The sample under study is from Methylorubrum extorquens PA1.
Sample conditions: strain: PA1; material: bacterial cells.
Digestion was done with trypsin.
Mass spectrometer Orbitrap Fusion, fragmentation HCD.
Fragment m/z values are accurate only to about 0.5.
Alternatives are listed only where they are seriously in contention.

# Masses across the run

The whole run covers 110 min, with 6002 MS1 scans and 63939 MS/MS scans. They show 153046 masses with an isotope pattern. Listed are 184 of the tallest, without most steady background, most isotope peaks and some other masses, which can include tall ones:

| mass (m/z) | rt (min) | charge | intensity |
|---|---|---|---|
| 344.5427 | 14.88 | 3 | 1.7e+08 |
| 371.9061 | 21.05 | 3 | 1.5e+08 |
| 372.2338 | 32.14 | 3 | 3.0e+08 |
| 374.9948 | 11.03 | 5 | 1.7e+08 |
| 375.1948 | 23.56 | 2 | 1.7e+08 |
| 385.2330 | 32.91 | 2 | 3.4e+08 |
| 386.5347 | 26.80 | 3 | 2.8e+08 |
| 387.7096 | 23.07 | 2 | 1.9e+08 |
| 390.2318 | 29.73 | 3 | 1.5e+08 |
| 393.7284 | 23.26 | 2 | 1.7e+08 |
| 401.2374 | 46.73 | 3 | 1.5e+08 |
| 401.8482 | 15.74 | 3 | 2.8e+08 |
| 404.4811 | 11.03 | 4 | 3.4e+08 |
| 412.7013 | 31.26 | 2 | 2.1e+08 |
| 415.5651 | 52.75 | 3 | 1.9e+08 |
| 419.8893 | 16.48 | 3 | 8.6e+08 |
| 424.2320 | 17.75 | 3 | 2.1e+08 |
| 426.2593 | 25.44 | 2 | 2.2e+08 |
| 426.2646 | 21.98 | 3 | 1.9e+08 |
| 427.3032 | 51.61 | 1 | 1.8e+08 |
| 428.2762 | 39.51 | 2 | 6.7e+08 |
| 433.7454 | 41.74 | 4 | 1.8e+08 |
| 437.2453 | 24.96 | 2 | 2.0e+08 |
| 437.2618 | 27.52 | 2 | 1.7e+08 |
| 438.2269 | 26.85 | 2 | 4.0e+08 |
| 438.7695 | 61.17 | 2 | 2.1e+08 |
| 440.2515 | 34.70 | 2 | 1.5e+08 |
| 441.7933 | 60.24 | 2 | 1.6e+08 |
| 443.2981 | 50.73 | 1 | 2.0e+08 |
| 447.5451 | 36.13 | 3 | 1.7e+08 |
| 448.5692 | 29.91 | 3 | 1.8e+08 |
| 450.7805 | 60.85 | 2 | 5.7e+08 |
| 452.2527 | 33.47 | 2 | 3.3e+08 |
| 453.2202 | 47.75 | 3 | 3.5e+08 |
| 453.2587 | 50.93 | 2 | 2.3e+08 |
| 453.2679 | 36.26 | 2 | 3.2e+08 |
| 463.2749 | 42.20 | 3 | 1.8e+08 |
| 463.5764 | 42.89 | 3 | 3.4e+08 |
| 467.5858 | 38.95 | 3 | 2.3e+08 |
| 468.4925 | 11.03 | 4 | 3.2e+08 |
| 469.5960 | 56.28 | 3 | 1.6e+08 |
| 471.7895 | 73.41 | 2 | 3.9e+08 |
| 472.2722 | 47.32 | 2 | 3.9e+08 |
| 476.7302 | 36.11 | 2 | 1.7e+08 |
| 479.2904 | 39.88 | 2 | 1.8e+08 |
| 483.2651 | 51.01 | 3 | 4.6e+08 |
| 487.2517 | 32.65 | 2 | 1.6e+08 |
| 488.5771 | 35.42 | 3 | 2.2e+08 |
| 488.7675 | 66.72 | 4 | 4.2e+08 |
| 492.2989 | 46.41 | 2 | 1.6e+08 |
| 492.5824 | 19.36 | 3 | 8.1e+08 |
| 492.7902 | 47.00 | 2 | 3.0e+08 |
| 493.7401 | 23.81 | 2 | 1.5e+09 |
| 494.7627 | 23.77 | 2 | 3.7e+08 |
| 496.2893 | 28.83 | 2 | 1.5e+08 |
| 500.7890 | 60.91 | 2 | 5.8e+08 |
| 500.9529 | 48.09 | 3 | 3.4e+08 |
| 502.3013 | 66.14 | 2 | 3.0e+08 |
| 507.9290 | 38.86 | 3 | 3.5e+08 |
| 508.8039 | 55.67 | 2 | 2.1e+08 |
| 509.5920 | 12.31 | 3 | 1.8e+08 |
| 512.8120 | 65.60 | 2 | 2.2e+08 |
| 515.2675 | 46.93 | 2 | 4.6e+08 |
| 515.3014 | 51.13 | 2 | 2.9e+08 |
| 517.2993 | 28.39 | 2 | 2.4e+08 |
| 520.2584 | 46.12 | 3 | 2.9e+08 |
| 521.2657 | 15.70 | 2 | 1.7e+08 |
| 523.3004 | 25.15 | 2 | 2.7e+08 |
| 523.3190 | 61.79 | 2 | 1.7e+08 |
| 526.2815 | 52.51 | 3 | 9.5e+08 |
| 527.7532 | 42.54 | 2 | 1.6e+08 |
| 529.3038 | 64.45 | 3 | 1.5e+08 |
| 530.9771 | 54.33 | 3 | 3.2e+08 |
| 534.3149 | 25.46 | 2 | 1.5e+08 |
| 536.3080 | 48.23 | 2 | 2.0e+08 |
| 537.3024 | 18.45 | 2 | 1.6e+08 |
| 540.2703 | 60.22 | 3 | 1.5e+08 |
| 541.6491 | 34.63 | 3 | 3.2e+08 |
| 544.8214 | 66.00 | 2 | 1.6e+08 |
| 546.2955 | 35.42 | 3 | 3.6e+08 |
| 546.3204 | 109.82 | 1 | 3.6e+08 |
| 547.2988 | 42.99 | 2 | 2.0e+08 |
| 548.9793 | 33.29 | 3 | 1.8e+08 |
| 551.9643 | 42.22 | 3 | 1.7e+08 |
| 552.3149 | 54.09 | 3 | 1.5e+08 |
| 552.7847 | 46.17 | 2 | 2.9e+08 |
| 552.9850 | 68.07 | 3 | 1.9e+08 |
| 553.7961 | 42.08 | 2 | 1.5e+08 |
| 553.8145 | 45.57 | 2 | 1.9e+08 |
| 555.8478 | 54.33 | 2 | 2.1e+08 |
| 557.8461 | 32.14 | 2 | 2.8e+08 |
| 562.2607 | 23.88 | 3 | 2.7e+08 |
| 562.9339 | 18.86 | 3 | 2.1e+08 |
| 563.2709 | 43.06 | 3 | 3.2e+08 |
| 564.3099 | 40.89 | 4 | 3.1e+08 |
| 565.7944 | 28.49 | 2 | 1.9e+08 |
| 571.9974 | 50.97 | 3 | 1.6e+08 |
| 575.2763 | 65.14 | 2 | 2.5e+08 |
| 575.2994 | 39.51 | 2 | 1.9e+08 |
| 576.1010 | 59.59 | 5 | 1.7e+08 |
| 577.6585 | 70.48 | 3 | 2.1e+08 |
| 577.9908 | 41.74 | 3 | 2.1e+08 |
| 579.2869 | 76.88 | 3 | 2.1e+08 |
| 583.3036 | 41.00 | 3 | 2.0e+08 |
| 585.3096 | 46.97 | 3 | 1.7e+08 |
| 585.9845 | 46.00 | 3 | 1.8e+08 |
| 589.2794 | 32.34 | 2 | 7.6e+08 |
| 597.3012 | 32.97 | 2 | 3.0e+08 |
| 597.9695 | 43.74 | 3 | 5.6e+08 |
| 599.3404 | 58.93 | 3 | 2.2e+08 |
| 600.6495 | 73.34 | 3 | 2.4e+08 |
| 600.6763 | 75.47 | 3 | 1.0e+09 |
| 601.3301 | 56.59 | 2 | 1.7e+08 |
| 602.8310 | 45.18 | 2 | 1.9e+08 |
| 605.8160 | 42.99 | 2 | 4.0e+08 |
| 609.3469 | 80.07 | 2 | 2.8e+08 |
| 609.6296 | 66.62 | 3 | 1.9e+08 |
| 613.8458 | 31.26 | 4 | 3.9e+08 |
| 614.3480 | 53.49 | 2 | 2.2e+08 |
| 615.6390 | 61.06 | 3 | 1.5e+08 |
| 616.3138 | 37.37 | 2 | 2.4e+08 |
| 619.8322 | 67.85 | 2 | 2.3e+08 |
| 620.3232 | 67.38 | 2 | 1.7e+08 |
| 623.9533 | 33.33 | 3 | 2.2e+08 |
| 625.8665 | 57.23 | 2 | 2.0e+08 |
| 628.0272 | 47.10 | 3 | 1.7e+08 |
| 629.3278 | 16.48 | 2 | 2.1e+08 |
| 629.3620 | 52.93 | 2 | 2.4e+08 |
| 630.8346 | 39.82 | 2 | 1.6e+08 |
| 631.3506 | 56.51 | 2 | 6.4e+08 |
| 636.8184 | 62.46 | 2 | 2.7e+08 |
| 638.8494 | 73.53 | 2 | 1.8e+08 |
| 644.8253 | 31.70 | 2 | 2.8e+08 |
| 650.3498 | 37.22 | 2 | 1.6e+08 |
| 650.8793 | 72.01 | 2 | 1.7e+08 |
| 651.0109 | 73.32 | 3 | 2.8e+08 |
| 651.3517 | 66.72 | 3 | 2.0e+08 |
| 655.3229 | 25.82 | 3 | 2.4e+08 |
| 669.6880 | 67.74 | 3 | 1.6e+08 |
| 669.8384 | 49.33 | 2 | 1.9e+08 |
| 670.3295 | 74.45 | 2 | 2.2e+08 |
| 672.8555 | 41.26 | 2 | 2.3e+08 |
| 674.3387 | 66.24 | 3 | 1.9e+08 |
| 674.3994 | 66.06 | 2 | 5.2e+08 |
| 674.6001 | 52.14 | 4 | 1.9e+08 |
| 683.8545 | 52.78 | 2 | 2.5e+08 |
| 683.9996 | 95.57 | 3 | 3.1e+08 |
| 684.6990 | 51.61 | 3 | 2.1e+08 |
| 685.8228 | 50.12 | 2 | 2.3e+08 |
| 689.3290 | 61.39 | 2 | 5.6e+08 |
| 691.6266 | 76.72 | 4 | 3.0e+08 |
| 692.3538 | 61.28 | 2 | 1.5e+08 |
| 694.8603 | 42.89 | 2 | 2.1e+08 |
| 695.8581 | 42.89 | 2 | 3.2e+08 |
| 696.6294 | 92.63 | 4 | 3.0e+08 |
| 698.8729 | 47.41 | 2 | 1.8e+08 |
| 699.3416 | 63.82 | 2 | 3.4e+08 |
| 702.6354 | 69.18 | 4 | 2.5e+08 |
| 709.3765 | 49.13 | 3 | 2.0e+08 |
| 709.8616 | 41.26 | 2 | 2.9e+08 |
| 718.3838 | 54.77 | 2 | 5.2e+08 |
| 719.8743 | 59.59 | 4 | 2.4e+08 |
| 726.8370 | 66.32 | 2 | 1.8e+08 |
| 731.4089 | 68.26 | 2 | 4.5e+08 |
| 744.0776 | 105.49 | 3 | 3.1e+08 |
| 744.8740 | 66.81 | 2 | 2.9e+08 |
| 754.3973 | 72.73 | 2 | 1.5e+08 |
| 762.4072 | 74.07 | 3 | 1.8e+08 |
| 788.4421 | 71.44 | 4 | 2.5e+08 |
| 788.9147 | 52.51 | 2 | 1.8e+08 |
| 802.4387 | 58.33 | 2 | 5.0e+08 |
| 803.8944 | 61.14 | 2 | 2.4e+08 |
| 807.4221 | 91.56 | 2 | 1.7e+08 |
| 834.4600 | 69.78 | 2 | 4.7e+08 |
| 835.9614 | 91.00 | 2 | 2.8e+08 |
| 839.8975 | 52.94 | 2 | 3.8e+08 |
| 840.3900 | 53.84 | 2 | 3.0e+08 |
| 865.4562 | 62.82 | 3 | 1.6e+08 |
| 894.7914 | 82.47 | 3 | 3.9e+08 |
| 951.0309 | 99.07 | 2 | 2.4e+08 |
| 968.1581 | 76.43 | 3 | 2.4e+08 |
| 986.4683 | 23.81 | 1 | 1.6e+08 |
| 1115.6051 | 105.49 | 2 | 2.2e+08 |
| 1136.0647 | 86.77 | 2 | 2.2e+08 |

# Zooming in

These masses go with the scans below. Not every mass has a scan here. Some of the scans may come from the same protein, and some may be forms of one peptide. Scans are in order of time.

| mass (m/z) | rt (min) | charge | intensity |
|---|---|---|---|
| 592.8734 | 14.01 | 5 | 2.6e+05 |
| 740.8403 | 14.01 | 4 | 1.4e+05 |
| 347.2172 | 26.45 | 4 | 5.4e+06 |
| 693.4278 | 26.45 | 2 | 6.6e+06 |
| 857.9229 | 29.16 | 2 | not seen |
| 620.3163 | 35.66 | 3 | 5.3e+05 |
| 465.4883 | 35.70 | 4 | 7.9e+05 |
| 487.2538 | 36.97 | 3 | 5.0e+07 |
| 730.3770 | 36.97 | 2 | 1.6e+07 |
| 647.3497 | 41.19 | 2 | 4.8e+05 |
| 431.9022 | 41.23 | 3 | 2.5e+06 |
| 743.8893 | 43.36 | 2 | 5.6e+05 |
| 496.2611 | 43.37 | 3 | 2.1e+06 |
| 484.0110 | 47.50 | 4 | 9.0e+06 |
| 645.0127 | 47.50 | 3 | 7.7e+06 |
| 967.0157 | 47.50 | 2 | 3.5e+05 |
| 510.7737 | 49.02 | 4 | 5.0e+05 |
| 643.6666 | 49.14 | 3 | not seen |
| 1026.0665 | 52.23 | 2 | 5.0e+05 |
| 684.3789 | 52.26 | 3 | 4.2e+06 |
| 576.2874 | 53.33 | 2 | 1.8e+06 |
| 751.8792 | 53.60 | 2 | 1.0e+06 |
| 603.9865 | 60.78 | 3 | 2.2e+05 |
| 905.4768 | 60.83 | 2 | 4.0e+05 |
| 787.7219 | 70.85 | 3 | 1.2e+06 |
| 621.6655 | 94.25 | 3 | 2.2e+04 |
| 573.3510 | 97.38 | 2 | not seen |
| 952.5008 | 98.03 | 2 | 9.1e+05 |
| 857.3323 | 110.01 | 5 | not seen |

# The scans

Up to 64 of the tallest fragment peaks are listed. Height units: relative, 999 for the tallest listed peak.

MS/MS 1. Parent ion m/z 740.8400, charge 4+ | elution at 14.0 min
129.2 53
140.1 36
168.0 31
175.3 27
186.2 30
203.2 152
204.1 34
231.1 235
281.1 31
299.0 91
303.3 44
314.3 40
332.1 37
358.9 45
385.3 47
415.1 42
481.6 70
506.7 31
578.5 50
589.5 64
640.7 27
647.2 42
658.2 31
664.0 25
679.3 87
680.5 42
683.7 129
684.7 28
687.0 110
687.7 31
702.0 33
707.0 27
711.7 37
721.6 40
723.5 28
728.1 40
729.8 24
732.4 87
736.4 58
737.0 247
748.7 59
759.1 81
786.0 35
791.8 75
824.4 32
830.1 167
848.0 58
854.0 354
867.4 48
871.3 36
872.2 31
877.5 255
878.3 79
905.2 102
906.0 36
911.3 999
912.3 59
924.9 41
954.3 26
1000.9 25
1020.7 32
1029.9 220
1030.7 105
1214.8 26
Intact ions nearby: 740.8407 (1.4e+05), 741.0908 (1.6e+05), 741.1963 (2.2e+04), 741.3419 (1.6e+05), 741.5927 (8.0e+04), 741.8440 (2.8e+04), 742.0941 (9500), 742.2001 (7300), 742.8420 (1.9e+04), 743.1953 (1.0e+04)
Peak identities:
- 175.3: y1
- 303.3: y2
- 759.1: y13(2+)
- 1029.9: y18(2+)
- 687.0: y18(3+)
- 830.1: y22(3+)
- 877.5: y24(3+)
- 231.1: b2
- 332.1: b3
- 385.3: b4-18
- 203.2: a2
Proposed peptide: TETAADEGKPIDTDSHDTDGKETNEKR (confident)
From: Efflux transporter periplasmic adaptor subunit (BK022_21470, A0A1S1NWL6, Methylorubrum extorquens)

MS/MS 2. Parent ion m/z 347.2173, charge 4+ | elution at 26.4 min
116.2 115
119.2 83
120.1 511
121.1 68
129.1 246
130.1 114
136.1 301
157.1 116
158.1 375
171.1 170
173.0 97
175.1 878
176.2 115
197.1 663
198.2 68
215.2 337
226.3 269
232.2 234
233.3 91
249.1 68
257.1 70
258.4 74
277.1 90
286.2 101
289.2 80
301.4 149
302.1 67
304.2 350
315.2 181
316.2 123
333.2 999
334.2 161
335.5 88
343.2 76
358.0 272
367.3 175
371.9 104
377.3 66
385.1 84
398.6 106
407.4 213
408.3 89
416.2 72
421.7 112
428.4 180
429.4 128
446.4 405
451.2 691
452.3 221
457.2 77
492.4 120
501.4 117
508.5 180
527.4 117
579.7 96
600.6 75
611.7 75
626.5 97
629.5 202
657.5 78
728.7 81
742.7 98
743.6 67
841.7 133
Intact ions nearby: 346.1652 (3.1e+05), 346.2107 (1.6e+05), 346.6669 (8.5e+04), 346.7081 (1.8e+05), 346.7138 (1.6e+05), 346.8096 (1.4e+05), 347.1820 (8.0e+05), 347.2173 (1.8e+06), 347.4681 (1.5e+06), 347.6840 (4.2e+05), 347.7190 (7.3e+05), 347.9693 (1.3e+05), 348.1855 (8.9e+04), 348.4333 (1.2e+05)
Peak identities:
- 175.1: y1
- 232.2: y2
- 333.2: y3
- 446.4: y4
- 371.9: b7(2+)
- 158.1: y1-17
- 315.2: y3-18
- 215.2: b6(3+) or y2-17
- 527.4: b10(2+) or y5-18
Proposed peptide: IKKGDTVVVLTGR (confident)
From: Large ribosomal subunit protein uL24 (rplX, A9W4S9, Methylorubrum extorquens)

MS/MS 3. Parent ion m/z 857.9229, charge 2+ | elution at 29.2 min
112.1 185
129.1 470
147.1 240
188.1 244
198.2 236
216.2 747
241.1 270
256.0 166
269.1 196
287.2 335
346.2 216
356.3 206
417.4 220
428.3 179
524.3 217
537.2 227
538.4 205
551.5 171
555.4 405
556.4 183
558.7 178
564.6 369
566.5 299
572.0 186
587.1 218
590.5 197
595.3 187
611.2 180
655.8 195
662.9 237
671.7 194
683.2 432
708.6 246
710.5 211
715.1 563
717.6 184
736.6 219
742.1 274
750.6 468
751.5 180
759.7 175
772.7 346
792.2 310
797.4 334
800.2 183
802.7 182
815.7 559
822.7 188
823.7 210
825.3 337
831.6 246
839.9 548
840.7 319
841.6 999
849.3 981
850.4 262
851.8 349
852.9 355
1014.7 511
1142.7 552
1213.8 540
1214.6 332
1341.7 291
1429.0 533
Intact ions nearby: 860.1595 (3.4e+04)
Peak identities:
- 147.1: y1
- 417.4: y4
- 564.6: y5
- 736.6: y7
- 851.8: y8
- 1014.7: y9
- 1142.7: y10
- 572.0: y10(2+)
- 1213.8: y11
- 1341.7: y12
- 671.7: y12(2+)
- 1429.0: y13
- 715.1: y13(2+)
- 750.6: y14(2+)
- 216.2: b2
- 287.2: b3
- 198.2: b2-18
- 356.3: b4-18
- 555.4: b6-18
- 188.1: a2
- 346.2: y3 or a4
- 849.3: precursor-18(2+)
Proposed peptide: NTASQAQYDTAFAAKK (confident)
From: Efflux transporter periplasmic adaptor subunit (BK022_21470, A0A1S1NWL6, Methylorubrum extorquens)

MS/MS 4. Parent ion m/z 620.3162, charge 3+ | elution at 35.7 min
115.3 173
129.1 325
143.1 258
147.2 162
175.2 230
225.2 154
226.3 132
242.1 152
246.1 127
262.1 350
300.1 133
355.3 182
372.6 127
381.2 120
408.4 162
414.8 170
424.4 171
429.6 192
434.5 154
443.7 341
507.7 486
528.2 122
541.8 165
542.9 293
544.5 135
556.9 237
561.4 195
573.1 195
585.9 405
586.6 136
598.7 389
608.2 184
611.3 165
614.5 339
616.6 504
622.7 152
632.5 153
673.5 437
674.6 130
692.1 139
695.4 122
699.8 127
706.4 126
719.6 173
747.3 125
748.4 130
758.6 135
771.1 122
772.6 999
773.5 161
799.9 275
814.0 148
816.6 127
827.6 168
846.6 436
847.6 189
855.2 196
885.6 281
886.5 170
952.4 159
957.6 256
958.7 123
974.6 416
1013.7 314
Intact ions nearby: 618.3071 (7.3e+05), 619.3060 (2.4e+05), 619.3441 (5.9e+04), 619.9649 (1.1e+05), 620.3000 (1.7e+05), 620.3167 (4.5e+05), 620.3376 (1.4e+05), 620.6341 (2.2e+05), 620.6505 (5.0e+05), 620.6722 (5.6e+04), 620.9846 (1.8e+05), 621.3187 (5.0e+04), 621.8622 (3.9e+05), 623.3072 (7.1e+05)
Peak identities:
- 147.2: y1
- 262.1: y2
- 616.6: y5
- 747.3: y6
- 846.6: y7
- 974.6: y8
- 673.5: b7
- 772.6: b8
- 885.6: b9
- 443.7: b9(2+)
- 1013.7: b10
- 507.7: b10(2+)
- 556.9: b11(2+)
- 622.7: b12(2+)
- 544.5: y9(2+) or b6
- 614.5: precursor-18(3+)
- 674.6: b7 iso1
- 773.5: b8 iso1
- 847.6: y7 iso1
- 886.5: b9 iso1
Proposed peptide: DAGRSGEVIQVMPKEDK (confident)
From: Large ribosomal subunit protein uL24 (rplX, A9W4S9, Methylorubrum extorquens)

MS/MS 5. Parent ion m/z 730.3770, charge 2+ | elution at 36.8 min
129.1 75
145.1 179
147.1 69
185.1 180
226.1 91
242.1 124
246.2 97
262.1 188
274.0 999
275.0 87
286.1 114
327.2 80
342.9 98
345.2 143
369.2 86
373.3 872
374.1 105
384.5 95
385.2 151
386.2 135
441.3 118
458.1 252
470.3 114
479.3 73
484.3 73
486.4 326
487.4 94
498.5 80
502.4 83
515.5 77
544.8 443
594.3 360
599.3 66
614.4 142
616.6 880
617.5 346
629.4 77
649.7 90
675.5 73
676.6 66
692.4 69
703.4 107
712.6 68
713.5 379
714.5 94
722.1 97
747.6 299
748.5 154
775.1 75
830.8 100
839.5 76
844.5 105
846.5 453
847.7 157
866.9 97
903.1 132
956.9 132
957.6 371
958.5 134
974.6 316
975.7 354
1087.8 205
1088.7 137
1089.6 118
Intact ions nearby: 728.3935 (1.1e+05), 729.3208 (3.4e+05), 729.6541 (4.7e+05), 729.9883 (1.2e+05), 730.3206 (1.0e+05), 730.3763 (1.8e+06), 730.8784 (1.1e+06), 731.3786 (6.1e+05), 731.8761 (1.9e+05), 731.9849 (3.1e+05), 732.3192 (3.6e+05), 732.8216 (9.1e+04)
Against scan 4, this peptide measures about 399.19 Da lighter. Shared peaks include that scan's y1, y2, y5, y6, y7 and y8. Moved by the same mass: scan 4's b7 to 274.0 (b3 here), b8 to 373.3 (b4 here), b9 to 486.4 (b5 here), b10 to 614.4 (b6 here).
Peak identities:
- 147.1: y1
- 262.1: y2
- 616.6: y5
- 747.6: y6
- 846.5: y7
- 974.6: y8
- 1087.8: y9
- 594.3: y10(2+)
- 145.1: b2
- 274.0: b3
- 373.3: b4
- 486.4: b5
- 614.4: b6
- 713.5: b7
- 844.5: b8
- 129.1: y1-18
- 502.4: y4-17
- 599.3: y5-17
- 246.2: a3
- 345.2: a4
- 374.1: b4 iso1
- 487.4: b5 iso1
- 617.5: y5 iso1
- 714.5: b7 iso1
- 748.5: y6 iso1
- 847.7: y7 iso1
- 1088.7: y9 iso1
Proposed peptide: SGEVIQVMPKEDK (confident)
From: Large ribosomal subunit protein uL24 (rplX, A9W4S9, Methylorubrum extorquens)

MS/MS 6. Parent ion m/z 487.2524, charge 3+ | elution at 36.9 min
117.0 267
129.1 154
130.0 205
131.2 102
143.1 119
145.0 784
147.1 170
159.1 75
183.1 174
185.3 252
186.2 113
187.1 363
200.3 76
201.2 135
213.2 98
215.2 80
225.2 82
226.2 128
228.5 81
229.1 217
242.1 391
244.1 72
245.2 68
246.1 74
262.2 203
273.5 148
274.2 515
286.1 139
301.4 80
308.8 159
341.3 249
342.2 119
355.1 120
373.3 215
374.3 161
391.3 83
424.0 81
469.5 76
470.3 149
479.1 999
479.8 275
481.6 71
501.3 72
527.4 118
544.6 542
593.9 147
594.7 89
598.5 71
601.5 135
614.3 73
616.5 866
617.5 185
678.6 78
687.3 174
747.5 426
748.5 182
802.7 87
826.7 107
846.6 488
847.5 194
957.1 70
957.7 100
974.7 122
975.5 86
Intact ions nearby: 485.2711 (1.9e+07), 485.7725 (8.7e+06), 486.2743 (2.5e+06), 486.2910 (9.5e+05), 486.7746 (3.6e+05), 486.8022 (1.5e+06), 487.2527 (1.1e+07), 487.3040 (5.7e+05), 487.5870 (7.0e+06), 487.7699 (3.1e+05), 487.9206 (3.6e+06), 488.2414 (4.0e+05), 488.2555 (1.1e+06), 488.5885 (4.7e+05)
Same neutral mass as scan 5, in a different charge state and at about the same time. The peaks in common include that scan's b6, y1, y2, y5, y6, y7, y8 and y10(2+).
Peak identities:
- 147.1: y1
- 262.2: y2
- 391.3: y3
- 616.5: y5
- 308.8: y5(2+)
- 747.5: y6
- 846.6: y7
- 424.0: y7(2+)
- 974.7: y8
- 544.6: y9(2+)
- 593.9: y10(2+)
- 687.3: y12(2+)
- 145.0: b2
- 274.2: b3
- 373.3: b4
- 614.3: b6
- 129.1: y1-18
- 501.3: y4-18
- 598.5: y5-18
- 246.1: a3
- 481.6: precursor-18(3+)
- 617.5: y5 iso1
- 748.5: y6 iso1
- 847.5: y7 iso1
- 975.5: y8 iso1
Proposed peptide: SGEVIQVMPKEDK (confident)
From: Large ribosomal subunit protein uL24 (rplX, A9W4S9, Methylorubrum extorquens)

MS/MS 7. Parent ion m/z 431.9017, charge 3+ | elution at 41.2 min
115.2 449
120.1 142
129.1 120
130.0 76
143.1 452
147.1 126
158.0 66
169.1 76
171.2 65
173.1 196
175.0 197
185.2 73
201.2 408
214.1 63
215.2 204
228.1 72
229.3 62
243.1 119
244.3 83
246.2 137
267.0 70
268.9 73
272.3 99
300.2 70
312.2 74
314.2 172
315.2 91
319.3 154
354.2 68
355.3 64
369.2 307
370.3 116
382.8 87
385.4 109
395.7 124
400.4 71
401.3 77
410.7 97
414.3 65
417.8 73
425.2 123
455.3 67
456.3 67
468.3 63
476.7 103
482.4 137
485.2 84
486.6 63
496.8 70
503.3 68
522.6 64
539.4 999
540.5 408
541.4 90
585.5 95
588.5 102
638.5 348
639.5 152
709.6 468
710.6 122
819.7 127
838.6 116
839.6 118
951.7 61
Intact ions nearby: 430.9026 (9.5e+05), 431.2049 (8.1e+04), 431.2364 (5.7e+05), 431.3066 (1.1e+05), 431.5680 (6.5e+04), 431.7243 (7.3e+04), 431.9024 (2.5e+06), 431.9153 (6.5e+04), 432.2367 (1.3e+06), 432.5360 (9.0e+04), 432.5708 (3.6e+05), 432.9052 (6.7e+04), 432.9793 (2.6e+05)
Peak identities:
- 175.0: y1
- 312.2: y2
- 369.2: y3
- 185.2: y3(2+)
- 482.4: y4
- 539.4: y5
- 638.5: y6
- 709.6: y7
- 838.6: y8
- 951.7: y9
- 476.7: y9(2+)
- 143.1: b2
- 214.1: b3
- 456.3: b5
- 585.5: b6
- 115.2: a2
- 540.5: y5 iso1
- 639.5: y6 iso1
- 710.6: y7 iso1
Proposed peptide: AAAELEAVGLGHR (confident)
From: Putative ABC transporter, ATPase (TK0001_1484, A0A1P8QPS1, Methylorubrum extorquens)

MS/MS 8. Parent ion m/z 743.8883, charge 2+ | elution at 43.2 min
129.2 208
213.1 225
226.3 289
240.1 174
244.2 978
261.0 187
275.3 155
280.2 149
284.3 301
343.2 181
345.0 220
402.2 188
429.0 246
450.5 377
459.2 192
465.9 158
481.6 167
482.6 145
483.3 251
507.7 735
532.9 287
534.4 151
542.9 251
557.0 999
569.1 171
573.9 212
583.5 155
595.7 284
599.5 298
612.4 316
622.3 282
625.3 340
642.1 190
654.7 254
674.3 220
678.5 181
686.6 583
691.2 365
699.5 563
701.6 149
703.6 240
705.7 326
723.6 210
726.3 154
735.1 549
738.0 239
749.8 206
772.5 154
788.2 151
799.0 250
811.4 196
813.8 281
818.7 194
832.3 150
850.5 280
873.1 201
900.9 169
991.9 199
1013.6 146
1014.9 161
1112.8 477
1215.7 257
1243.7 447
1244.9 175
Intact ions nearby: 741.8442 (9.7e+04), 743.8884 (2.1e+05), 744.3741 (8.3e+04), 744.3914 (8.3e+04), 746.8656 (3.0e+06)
Relative to scan 4, this peptide measures about 372.16 Da lighter. Recurring here: scan 4's b8, b10 and b11(2+).
Peak identities:
- 1243.7: y11
- 686.6: y13(2+)
- 772.5: b8
- 1013.6: b10
- 1112.8: b11
- 557.0: b11(2+)
- 129.2: y1-18
- 459.2: a5
- 226.3: y2-18 or b3-18
- 244.2: b3 or y2
- 622.3: y11(2+) or b12(2+)
- 735.1: precursor-18(2+)
- 1244.9: y11 iso1
Proposed peptide: DAGRSGEVIQVMPK (probable)
From: Large ribosomal subunit protein uL24 (rplX, A9W4S9, Methylorubrum extorquens)

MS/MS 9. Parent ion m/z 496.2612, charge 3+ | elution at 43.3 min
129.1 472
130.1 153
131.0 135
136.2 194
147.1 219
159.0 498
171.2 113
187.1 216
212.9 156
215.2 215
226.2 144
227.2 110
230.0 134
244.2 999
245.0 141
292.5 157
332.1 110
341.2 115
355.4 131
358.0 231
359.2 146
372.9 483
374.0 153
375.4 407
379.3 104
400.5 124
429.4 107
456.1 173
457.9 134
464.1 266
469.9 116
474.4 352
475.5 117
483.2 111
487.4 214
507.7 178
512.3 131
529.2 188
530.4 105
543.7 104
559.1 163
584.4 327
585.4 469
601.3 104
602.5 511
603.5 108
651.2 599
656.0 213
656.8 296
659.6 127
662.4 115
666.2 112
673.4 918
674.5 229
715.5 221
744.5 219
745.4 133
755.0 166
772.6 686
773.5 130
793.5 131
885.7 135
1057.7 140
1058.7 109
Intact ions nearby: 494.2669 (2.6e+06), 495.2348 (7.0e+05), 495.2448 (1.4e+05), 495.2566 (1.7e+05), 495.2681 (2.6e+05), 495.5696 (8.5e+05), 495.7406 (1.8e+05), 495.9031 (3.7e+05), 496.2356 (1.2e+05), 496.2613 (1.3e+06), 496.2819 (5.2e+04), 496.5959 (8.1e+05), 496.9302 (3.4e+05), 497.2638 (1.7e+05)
Compared with scan 4, the neutral mass is about 372.17 Da lighter. Shared peaks include that scan's b7, b8, b10(2+) and y1. Shifted by that mass: that scan's y6 to 375.4 (y3 here), y7 to 474.4 (y4 here), y8 to 602.5 (y5 here).
Peak identities:
- 147.1: y1
- 375.4: y3
- 474.4: y4
- 602.5: y5
- 715.5: y6
- 651.2: y12(2+)
- 187.1: b2
- 487.4: b5
- 673.4: b7
- 772.6: b8
- 507.7: b10(2+)
- 584.4: y5-18
- 585.4: y5-17
- 159.0: a2
- 226.2: b3-18 or y2-18
- 244.2: b3 or y2
- 475.5: y4 iso1
- 603.5: y5 iso1
- 674.5: b7 iso1
- 773.5: b8 iso1
Proposed peptide: DAGRSGEVIQVMPK (confident)
From: Large ribosomal subunit protein uL24 (rplX, A9W4S9, Methylorubrum extorquens)

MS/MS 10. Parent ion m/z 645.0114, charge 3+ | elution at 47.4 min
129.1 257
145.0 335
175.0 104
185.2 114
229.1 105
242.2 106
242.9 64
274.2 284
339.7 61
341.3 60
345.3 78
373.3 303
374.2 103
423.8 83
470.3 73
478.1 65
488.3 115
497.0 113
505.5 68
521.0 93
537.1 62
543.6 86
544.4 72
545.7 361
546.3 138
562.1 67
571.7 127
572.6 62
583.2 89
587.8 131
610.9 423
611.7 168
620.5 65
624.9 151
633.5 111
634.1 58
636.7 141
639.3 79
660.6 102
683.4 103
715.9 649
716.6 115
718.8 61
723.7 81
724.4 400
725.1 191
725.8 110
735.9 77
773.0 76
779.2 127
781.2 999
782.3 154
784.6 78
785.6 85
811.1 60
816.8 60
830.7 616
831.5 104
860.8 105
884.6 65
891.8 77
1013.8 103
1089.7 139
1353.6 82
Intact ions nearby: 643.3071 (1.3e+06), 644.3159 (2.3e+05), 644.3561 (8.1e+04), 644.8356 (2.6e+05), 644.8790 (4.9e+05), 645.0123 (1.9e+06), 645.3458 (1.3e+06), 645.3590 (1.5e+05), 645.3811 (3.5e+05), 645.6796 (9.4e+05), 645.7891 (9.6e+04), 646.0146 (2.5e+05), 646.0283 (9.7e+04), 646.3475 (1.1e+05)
Relative to scan 5, this peptide measures about 473.27 Da heavier. The peaks in common include scan 5's b2 and b4. Moved by the same mass: that scan's y1 to 620.5 (y5 here), y5 to 1089.7 (y9 here).
Peak identities:
- 175.0: y1
- 274.2: y2
- 620.5: y5
- 497.0: y8(2+)
- 1089.7: y9
- 545.7: y9(2+)
- 610.9: y10(2+)
- 660.6: y11(2+)
- 724.4: y12(2+)
- 781.2: y13(2+)
- 521.0: y13(3+)
- 145.0: b2
- 373.3: b4
- 830.7: y14(2+) or b15(2+)
- 639.3: precursor-18(3+)
- 374.2: b4 iso1
Proposed peptide: SGEVIQVMPKEDKAFVR (confident)
From: Large ribosomal subunit protein uL24 (rplX, A9W4S9, Methylorubrum extorquens)

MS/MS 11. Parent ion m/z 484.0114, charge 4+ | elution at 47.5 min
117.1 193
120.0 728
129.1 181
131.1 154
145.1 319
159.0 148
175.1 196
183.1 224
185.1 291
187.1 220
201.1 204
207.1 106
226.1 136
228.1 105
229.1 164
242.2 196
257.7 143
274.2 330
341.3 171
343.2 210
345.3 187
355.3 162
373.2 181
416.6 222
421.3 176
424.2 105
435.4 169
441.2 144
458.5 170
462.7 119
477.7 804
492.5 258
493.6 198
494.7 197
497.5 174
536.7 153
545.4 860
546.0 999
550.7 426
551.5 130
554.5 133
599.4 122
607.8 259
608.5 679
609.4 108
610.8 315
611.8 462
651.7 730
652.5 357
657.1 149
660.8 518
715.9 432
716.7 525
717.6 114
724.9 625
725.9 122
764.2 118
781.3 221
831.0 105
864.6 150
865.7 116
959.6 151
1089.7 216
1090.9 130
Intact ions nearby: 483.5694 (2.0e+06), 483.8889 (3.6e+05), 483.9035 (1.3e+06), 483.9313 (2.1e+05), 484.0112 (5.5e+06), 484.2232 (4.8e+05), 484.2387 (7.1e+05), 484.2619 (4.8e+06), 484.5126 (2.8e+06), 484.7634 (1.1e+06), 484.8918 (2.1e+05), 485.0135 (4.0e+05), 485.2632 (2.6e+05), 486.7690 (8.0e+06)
Same neutral mass as scan 10, at another charge and at about the same time. The peaks in common include that scan's b2, b4, y1, y9, y9(2+), y10(2+), y11(2+) and y13(2+).
Peak identities:
- 175.1: y1
- 421.3: y3
- 492.5: y4
- 864.6: y7
- 1089.7: y9
- 545.4: y9(2+)
- 610.8: y10(2+)
- 660.8: y11(2+)
- 781.3: y13(2+)
- 145.1: b2
- 373.2: b4
- 355.3: b4-18
- 117.1: a2
- 274.2: y2 or b3
- 120.0: F immonium
- 1090.9: y9 iso1
Proposed peptide: SGEVIQVMPKEDKAFVR (confident)
From: Large ribosomal subunit protein uL24 (rplX, A9W4S9, Methylorubrum extorquens)

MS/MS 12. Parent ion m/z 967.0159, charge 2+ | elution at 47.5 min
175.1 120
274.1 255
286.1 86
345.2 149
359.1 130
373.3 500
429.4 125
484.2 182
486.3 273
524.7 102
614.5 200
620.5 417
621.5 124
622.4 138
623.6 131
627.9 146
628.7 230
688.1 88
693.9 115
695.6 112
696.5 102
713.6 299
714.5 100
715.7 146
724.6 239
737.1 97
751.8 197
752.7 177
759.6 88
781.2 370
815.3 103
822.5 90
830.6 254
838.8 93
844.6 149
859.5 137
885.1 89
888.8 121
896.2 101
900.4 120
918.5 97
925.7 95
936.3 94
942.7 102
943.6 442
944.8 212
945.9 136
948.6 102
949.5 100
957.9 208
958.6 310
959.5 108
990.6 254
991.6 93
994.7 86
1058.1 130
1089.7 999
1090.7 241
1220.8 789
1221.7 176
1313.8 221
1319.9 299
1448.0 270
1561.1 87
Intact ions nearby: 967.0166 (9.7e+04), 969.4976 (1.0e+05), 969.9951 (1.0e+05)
The same neutral mass as scan 11, in a different charge state and at about the same time. Recurring here: that scan's b4, y9 and y13(2+).
Peak identities:
- 620.5: y5
- 1089.7: y9
- 1220.8: y10
- 1319.9: y11
- 1448.0: y12
- 724.6: y12(2+)
- 1561.1: y13
- 781.2: y13(2+)
- 373.3: b4
- 486.3: b5
- 614.5: b6
- 713.6: b7
- 844.6: b8
- 1313.8: b12
- 345.2: a4
- 830.6: y14(2+) or b15(2+)
- 621.5: y5 iso1
- 714.5: b7 iso1
- 1090.7: y9 iso1
- 1221.7: y10 iso1
Proposed peptide: SGEVIQVMPKEDKAFVR (confident)
From: Large ribosomal subunit protein uL24 (rplX, A9W4S9, Methylorubrum extorquens)

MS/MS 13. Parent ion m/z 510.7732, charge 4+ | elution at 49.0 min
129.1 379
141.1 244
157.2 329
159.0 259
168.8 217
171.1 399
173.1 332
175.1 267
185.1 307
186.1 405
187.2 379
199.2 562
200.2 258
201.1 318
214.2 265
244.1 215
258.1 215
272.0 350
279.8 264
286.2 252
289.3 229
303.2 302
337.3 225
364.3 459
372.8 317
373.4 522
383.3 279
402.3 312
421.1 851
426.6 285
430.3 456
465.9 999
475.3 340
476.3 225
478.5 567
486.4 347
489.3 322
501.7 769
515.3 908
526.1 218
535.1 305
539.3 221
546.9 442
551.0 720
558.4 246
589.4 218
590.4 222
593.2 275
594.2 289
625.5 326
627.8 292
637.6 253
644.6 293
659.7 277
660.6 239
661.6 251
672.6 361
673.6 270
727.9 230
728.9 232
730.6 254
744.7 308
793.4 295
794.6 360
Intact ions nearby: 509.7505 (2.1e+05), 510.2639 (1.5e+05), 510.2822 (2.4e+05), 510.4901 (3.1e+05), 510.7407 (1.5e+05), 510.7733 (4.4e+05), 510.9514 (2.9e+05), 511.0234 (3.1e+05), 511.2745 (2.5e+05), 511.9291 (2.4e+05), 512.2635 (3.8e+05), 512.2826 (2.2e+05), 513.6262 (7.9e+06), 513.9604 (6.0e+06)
Peak identities:
- 175.1: y1
- 373.4: y3
- 558.4: y5
- 279.8: y5(2+)
- 337.3: y6(2+)
- 744.7: y7
- 515.3: y10(2+)
- 551.0: y11(2+)
- 201.1: b2
- 157.2: y1-18
- 173.1: a2
- 244.1: a3
Proposed peptide: EAAIQLSNIAVADAN(deam)GKPTR (confident)
From: Large ribosomal subunit protein uL24 (rplX, A9W4S9, Methylorubrum extorquens)

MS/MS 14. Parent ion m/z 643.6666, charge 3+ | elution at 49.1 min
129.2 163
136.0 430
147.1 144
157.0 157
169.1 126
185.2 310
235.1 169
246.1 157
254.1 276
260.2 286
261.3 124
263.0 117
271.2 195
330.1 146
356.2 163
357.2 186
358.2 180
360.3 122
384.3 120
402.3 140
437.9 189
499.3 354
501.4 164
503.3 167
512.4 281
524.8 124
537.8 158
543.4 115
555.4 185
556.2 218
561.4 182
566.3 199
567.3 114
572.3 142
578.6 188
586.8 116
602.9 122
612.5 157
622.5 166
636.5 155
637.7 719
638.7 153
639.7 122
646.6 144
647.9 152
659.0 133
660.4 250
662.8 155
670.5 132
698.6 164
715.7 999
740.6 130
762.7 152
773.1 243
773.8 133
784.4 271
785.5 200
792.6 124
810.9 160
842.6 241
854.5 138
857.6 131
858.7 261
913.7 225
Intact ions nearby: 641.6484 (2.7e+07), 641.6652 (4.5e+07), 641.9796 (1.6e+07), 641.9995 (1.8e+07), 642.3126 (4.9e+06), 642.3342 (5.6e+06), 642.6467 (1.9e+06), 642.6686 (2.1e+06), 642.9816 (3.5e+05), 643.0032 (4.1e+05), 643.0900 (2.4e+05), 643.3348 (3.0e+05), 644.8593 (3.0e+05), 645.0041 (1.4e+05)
Peak identities: none made
Proposed peptide: not identified

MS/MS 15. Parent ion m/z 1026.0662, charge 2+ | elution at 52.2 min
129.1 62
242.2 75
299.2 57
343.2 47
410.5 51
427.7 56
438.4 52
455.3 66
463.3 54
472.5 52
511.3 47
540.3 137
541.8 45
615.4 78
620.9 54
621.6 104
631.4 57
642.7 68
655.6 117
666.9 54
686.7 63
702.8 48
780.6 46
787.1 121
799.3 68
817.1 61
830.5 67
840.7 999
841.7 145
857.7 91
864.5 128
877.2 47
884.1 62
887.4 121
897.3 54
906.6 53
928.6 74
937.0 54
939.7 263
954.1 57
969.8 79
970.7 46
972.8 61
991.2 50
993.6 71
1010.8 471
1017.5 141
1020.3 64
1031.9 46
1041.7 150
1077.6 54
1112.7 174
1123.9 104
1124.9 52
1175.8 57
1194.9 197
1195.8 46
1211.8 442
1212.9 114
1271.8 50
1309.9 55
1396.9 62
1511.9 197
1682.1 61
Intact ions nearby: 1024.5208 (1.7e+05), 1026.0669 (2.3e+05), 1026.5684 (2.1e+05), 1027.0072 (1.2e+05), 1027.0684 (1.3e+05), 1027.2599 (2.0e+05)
Peak identities:
- 615.4: y5
- 840.7: y7
- 939.7: y8
- 1010.8: y9
- 1123.9: y10
- 1194.9: y11
- 1309.9: y12
- 1396.9: y13
- 1511.9: y14
- 1682.1: y16
- 969.8: y18(2+)
- 242.2: b2
- 540.3: b5
- 857.7: b8
- 928.6: b9
- 1041.7: b10
- 1112.7: b11
- 1211.8: b12
- 993.6: y9-17
- 410.5: b4-17
- 655.6: b6 or y12(2+)
- 1017.5: precursor-18(2+)
- 841.7: y7 iso1
- 1124.9: y10 iso1
- 1195.8: y11 iso1
- 1212.9: b12 iso1
Proposed peptide: IKQGIDSDAIAVPQQAIQR (confident)
From: Efflux transporter periplasmic adaptor subunit (BK022_21470, A0A1S1NWL6, Methylorubrum extorquens)

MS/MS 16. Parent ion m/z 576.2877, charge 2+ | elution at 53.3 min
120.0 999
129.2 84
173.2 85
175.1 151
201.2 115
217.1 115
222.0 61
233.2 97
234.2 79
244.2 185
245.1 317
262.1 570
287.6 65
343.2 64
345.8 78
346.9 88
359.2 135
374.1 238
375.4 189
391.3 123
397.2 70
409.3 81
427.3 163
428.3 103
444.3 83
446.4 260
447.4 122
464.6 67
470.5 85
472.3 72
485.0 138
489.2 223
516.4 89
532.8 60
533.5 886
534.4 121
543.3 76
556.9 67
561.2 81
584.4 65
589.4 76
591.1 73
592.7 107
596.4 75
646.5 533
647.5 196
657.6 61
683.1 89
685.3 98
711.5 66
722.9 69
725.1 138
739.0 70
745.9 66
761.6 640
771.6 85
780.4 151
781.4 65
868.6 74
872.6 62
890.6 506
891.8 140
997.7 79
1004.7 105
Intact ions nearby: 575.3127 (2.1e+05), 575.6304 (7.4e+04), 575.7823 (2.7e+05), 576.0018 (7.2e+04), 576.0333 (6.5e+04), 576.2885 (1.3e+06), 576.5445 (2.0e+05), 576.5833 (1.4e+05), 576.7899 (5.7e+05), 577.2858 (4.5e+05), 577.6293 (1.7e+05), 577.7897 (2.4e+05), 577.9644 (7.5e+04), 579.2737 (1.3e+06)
Peak identities:
- 175.1: y1
- 375.4: y3
- 446.4: y4
- 533.5: y5
- 646.5: y6
- 761.6: y7
- 890.6: y8
- 1004.7: y9
- 391.3: b3
- 516.4: y5-17
- 245.1: b2-17
- 374.1: b3-17
- 489.2: b4-17
- 244.2: b2-18 or y2-18
- 262.1: b2 or y2
- 534.4: y5 iso1
- 647.5: y6 iso1
- 891.8: y8 iso1
Proposed peptide: FNEDLSALSR (confident)
From: prephenate dehydrogenase (KEC54_09150, A0AAX3WJX9, Methylorubrum extorquens)

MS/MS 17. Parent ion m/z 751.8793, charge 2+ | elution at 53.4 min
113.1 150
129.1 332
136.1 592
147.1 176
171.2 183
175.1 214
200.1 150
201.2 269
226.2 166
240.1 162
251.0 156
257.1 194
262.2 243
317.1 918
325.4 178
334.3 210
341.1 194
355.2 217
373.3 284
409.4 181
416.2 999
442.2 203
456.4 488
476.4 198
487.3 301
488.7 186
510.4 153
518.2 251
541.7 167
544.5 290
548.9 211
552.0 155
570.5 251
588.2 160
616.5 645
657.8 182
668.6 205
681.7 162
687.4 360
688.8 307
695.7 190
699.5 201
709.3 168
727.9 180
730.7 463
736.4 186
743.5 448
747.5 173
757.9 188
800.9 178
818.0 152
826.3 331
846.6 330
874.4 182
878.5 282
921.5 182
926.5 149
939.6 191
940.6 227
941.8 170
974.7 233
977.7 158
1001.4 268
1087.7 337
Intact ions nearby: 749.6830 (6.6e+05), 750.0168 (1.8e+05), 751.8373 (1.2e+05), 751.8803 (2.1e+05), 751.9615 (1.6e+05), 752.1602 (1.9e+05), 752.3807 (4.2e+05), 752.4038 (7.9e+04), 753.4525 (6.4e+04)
Against scan 5, this peptide measures about 43.00 Da heavier. Shared peaks include that scan's y1, y2, y5, y6, y7, y8 and y9. Shifted by that mass: that scan's b3 to 317.1, b4 to 416.2.
Peak identities:
- 147.1: y1
- 262.2: y2
- 616.5: y5
- 747.5: y6
- 846.6: y7
- 974.7: y8
- 1087.7: y9
- 544.5: y9(2+)
- 317.1: b3
- 416.2: b4
- 129.1: y1-18
- 373.3: y3-18
Proposed peptide: (carb)-SGEVIQVMPKEDK (probable)
From: Large ribosomal subunit protein uL24 (rplX, A9W4S9, Methylorubrum extorquens)

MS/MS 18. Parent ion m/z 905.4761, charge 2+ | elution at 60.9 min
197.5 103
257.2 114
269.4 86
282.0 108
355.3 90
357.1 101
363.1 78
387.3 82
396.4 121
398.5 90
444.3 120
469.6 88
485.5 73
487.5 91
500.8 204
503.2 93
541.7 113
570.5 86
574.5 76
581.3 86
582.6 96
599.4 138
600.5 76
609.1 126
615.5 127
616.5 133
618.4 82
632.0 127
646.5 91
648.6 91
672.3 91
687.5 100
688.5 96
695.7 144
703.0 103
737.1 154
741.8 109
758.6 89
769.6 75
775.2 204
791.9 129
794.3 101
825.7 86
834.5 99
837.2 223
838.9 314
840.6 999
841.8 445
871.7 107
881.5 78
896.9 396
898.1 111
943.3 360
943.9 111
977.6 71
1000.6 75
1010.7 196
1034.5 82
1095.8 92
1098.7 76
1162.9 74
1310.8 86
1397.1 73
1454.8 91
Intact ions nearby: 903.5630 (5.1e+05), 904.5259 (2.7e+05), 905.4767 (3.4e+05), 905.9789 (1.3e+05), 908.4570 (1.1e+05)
Relative to scan 15, this peptide measures about 241.18 Da lighter. Shared peaks include that scan's y5, y7 and y9. Moved by the same mass: that scan's b8 to 616.5 (b6 here), b9 to 687.5 (b7 here).
Peak identities:
- 487.5: y4
- 615.5: y5
- 840.6: y7
- 1010.7: y9
- 616.5: b6
- 687.5: b7
- 396.4: b4-18
- 599.4: b6-17
- 896.9: precursor-18(2+)
Proposed peptide: QGIDSDAIAVPQQAIQR (confident)
From: Efflux transporter periplasmic adaptor subunit (BK022_21470, A0A1S1NWL6, Methylorubrum extorquens)

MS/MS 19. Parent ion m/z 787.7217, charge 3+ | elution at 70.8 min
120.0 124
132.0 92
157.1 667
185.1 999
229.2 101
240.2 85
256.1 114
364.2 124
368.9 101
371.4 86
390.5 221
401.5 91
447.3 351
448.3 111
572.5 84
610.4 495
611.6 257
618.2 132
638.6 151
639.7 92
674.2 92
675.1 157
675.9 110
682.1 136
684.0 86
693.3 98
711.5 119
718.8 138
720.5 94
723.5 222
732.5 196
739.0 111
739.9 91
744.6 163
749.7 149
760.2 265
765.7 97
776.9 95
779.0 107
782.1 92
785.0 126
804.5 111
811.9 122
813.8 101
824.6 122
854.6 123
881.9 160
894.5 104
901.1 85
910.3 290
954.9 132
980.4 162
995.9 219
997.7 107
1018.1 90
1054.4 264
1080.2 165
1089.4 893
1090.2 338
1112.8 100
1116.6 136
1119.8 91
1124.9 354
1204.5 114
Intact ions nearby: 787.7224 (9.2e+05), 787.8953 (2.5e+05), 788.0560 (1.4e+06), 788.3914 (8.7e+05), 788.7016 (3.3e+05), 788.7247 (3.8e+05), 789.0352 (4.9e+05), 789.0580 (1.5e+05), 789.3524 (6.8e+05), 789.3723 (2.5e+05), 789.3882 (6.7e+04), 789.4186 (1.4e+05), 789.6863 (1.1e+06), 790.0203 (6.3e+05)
Peak identities:
- 390.5: y4
- 447.3: y5
- 610.4: y6
- 723.5: y7
- 824.6: y8
- 910.3: y17(2+)
- 1089.4: y21(2+)
- 1124.9: y22(2+)
- 185.1: b2
- 256.1: b3
- 371.4: b4
- 1119.8: b11
- 157.1: a2 or y1-18
- 782.1: precursor-18(3+)
- 448.3: y5 iso1
Proposed peptide: LAADTANVHLIMDDGTLYGSAGR (confident)
From: Efflux transporter periplasmic adaptor subunit (BK022_21470, A0A1S1NWL6, Methylorubrum extorquens)

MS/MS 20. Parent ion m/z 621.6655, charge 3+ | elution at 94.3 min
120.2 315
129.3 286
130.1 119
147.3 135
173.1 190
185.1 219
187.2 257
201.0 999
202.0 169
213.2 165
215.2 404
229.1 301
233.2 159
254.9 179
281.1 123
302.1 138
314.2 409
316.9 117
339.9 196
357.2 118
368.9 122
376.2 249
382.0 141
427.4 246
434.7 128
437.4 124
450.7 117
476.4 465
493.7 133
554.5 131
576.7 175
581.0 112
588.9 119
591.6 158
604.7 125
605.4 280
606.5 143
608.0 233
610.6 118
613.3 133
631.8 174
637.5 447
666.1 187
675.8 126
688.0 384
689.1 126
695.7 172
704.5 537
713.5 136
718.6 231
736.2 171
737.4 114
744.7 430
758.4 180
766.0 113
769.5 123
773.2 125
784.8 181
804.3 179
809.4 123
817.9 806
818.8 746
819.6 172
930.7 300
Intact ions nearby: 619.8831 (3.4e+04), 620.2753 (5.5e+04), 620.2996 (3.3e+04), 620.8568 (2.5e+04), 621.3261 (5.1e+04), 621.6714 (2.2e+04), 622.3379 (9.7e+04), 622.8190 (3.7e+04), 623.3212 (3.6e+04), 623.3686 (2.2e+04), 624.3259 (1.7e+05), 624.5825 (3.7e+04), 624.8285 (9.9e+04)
Peak identities:
- 476.4: y4
- 605.4: y5
- 718.6: y6
- 637.5: y11(2+)
- 688.0: y12(2+)
- 744.7: y13(2+)
- 229.1: b2
- 376.2: b3
- 704.5: b6
- 817.9: y14(2+) or y7
- 120.2: F immonium
- 606.5: y5 iso1
Proposed peptide: DIFLTNRDAVLEMLGR (confident)
From: prephenate dehydrogenase (KEC54_09150, A0AAX3WJX9, Methylorubrum extorquens)

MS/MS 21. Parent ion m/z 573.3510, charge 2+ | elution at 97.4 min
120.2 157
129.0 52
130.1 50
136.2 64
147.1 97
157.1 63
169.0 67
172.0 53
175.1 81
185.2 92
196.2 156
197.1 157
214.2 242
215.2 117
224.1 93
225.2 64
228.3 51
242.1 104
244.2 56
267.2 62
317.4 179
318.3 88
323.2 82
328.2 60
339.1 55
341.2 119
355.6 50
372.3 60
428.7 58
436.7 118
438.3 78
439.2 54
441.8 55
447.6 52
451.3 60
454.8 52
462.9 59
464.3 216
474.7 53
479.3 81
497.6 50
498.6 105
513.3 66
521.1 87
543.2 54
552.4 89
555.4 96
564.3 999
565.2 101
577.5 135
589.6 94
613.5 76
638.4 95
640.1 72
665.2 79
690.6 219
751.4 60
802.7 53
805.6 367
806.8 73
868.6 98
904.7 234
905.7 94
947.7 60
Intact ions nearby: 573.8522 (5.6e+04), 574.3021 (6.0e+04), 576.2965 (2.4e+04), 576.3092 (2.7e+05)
Peak identities:
- 147.1: y1
- 317.4: y3
- 464.3: y4
- 577.5: y5
- 690.6: y6
- 805.6: y7
- 904.7: y8
- 242.1: b2
- 341.2: b3
- 224.1: b2-18
- 323.2: b3-18
- 438.3: b4-18
- 552.4: b5-17
- 868.6: b8-18
- 214.2: a2
- 564.3: precursor-18(2+)
- 120.2: F immonium
- 905.7: y8 iso1
Proposed peptide: QIVDLLFGLK (confident)
From: Putative ABC transporter, ATPase (TK0001_1484, A0A1P8QPS1, Methylorubrum extorquens)

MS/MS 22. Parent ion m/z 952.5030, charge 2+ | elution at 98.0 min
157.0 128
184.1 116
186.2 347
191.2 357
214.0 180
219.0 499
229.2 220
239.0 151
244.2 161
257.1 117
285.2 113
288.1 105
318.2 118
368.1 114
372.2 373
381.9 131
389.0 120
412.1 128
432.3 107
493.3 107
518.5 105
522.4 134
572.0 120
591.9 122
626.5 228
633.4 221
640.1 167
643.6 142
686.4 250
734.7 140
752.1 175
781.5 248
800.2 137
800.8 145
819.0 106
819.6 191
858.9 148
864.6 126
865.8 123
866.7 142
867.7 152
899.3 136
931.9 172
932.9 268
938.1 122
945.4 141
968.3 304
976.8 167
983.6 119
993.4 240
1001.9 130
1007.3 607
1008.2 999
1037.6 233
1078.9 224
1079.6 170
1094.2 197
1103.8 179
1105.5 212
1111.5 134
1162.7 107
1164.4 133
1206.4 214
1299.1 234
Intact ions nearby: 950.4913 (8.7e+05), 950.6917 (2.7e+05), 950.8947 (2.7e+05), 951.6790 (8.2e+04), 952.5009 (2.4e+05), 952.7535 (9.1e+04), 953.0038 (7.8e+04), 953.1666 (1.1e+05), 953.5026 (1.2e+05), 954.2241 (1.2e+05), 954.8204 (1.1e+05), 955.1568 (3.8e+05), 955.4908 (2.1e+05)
Peak identities:
- 244.2: y2
- 626.5: y5
- 1037.6: y10
- 214.0: b3
- 968.3: b12
- 1105.5: b14-17
- 186.2: a3
Proposed peptide: AAAQGGGSGIPTGPVGRPEPK (possible)
From: Oxidoreductase domain protein (Mchl_4998, B7KTE3, Methylorubrum extorquens), if the peptide is right

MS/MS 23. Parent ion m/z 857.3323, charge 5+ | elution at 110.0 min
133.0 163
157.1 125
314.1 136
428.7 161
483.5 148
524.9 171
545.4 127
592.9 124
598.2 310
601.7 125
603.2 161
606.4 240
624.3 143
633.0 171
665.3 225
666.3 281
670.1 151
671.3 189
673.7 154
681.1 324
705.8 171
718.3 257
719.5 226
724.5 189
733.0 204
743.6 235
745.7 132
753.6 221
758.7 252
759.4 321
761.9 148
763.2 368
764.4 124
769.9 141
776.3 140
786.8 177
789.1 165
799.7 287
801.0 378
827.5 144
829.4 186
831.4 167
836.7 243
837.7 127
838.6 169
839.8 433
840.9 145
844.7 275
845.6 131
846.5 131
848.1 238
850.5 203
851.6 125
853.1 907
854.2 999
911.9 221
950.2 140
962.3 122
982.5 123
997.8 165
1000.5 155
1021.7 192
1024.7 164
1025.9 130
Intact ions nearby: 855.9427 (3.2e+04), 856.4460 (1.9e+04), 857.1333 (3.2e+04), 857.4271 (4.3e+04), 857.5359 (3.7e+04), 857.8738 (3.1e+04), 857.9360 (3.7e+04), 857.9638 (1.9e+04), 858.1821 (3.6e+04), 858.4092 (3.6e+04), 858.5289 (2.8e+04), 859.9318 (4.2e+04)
Peak identities: none made
Proposed peptide: unknown

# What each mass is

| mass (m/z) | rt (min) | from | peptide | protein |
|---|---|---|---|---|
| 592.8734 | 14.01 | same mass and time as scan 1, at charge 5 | TETAADEGKPIDTDSHDTDGKETNEKR | Efflux transporter periplasmic adaptor subunit (A0A1S1NWL6) |
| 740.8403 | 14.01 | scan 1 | TETAADEGKPIDTDSHDTDGKETNEKR | Efflux transporter periplasmic adaptor subunit (A0A1S1NWL6) |
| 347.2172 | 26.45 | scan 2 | IKKGDTVVVLTGR | rplX |
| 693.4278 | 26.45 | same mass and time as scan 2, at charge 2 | IKKGDTVVVLTGR | rplX |
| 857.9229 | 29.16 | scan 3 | NTASQAQYDTAFAAKK | Efflux transporter periplasmic adaptor subunit (A0A1S1NWL6) |
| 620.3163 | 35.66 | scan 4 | DAGRSGEVIQVMPKEDK | rplX |
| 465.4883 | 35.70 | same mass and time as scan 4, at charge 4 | DAGRSGEVIQVMPKEDK | rplX |
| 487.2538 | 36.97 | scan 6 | SGEVIQVMPKEDK | rplX |
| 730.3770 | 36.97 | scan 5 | SGEVIQVMPKEDK | rplX |
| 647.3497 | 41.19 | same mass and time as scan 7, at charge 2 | AAAELEAVGLGHR | Putative ABC transporter, ATPase (A0A1P8QPS1) |
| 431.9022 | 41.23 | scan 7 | AAAELEAVGLGHR | Putative ABC transporter, ATPase (A0A1P8QPS1) |
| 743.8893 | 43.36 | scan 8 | DAGRSGEVIQVMPK | rplX |
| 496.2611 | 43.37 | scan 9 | DAGRSGEVIQVMPK | rplX |
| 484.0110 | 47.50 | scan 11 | SGEVIQVMPKEDKAFVR | rplX |
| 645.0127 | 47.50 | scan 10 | SGEVIQVMPKEDKAFVR | rplX |
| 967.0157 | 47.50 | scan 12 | SGEVIQVMPKEDKAFVR | rplX |
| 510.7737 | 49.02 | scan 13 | EAAIQLSNIAVADAN(deam)GKPTR | rplX |
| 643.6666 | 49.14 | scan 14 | unassigned | - |
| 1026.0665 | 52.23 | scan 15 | IKQGIDSDAIAVPQQAIQR | Efflux transporter periplasmic adaptor subunit (A0A1S1NWL6) |
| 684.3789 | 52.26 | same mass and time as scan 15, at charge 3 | IKQGIDSDAIAVPQQAIQR | Efflux transporter periplasmic adaptor subunit (A0A1S1NWL6) |
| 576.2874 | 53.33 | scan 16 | FNEDLSALSR | prephenate dehydrogenase (A0AAX3WJX9) |
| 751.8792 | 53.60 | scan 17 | (carb)-SGEVIQVMPKEDK | rplX |
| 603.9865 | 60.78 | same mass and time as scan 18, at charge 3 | QGIDSDAIAVPQQAIQR | Efflux transporter periplasmic adaptor subunit (A0A1S1NWL6) |
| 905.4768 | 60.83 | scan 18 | QGIDSDAIAVPQQAIQR | Efflux transporter periplasmic adaptor subunit (A0A1S1NWL6) |
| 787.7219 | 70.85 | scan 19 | LAADTANVHLIMDDGTLYGSAGR | Efflux transporter periplasmic adaptor subunit (A0A1S1NWL6) |
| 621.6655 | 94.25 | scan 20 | DIFLTNRDAVLEMLGR | prephenate dehydrogenase (A0AAX3WJX9) |
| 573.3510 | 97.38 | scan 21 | QIVDLLFGLK | Putative ABC transporter, ATPase (A0A1P8QPS1) |
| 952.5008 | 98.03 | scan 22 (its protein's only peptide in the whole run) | AAAQGGGSGIPTGPVGRPEPK (only a guess) | Oxidoreductase domain protein (B7KTE3), if the peptide is right (rests on one peptide) |
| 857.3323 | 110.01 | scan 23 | unassigned | - |

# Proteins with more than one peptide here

- Scans 1, 3, 15, 18 and 19: 5 peptides of Efflux transporter periplasmic adaptor subunit (BK022_21470, A0A1S1NWL6, Methylorubrum extorquens). These scans cover residues 154-169, 256-278, 316-334 and 399-425 of its 441 residues.
- Scans 2, 4, 5, 6, 8, 9, 10, 11, 12, 13 and 17: 6 peptides of Large ribosomal subunit protein uL24 (rplX, A9W4S9, Methylorubrum extorquens). These scans cover residues 5-38 and 61-80 of its 104 residues.
- Scans 7 and 21: 2 peptides of Putative ABC transporter, ATPase (TK0001_1484, A0A1P8QPS1, Methylorubrum extorquens). These scans cover residues 124-136 and 181-190 of its 230 residues.
- Scans 16 and 20: 2 peptides of prephenate dehydrogenase (KEC54_09150, A0AAX3WJX9, Methylorubrum extorquens). These scans cover residues 237-262 of its 312 residues.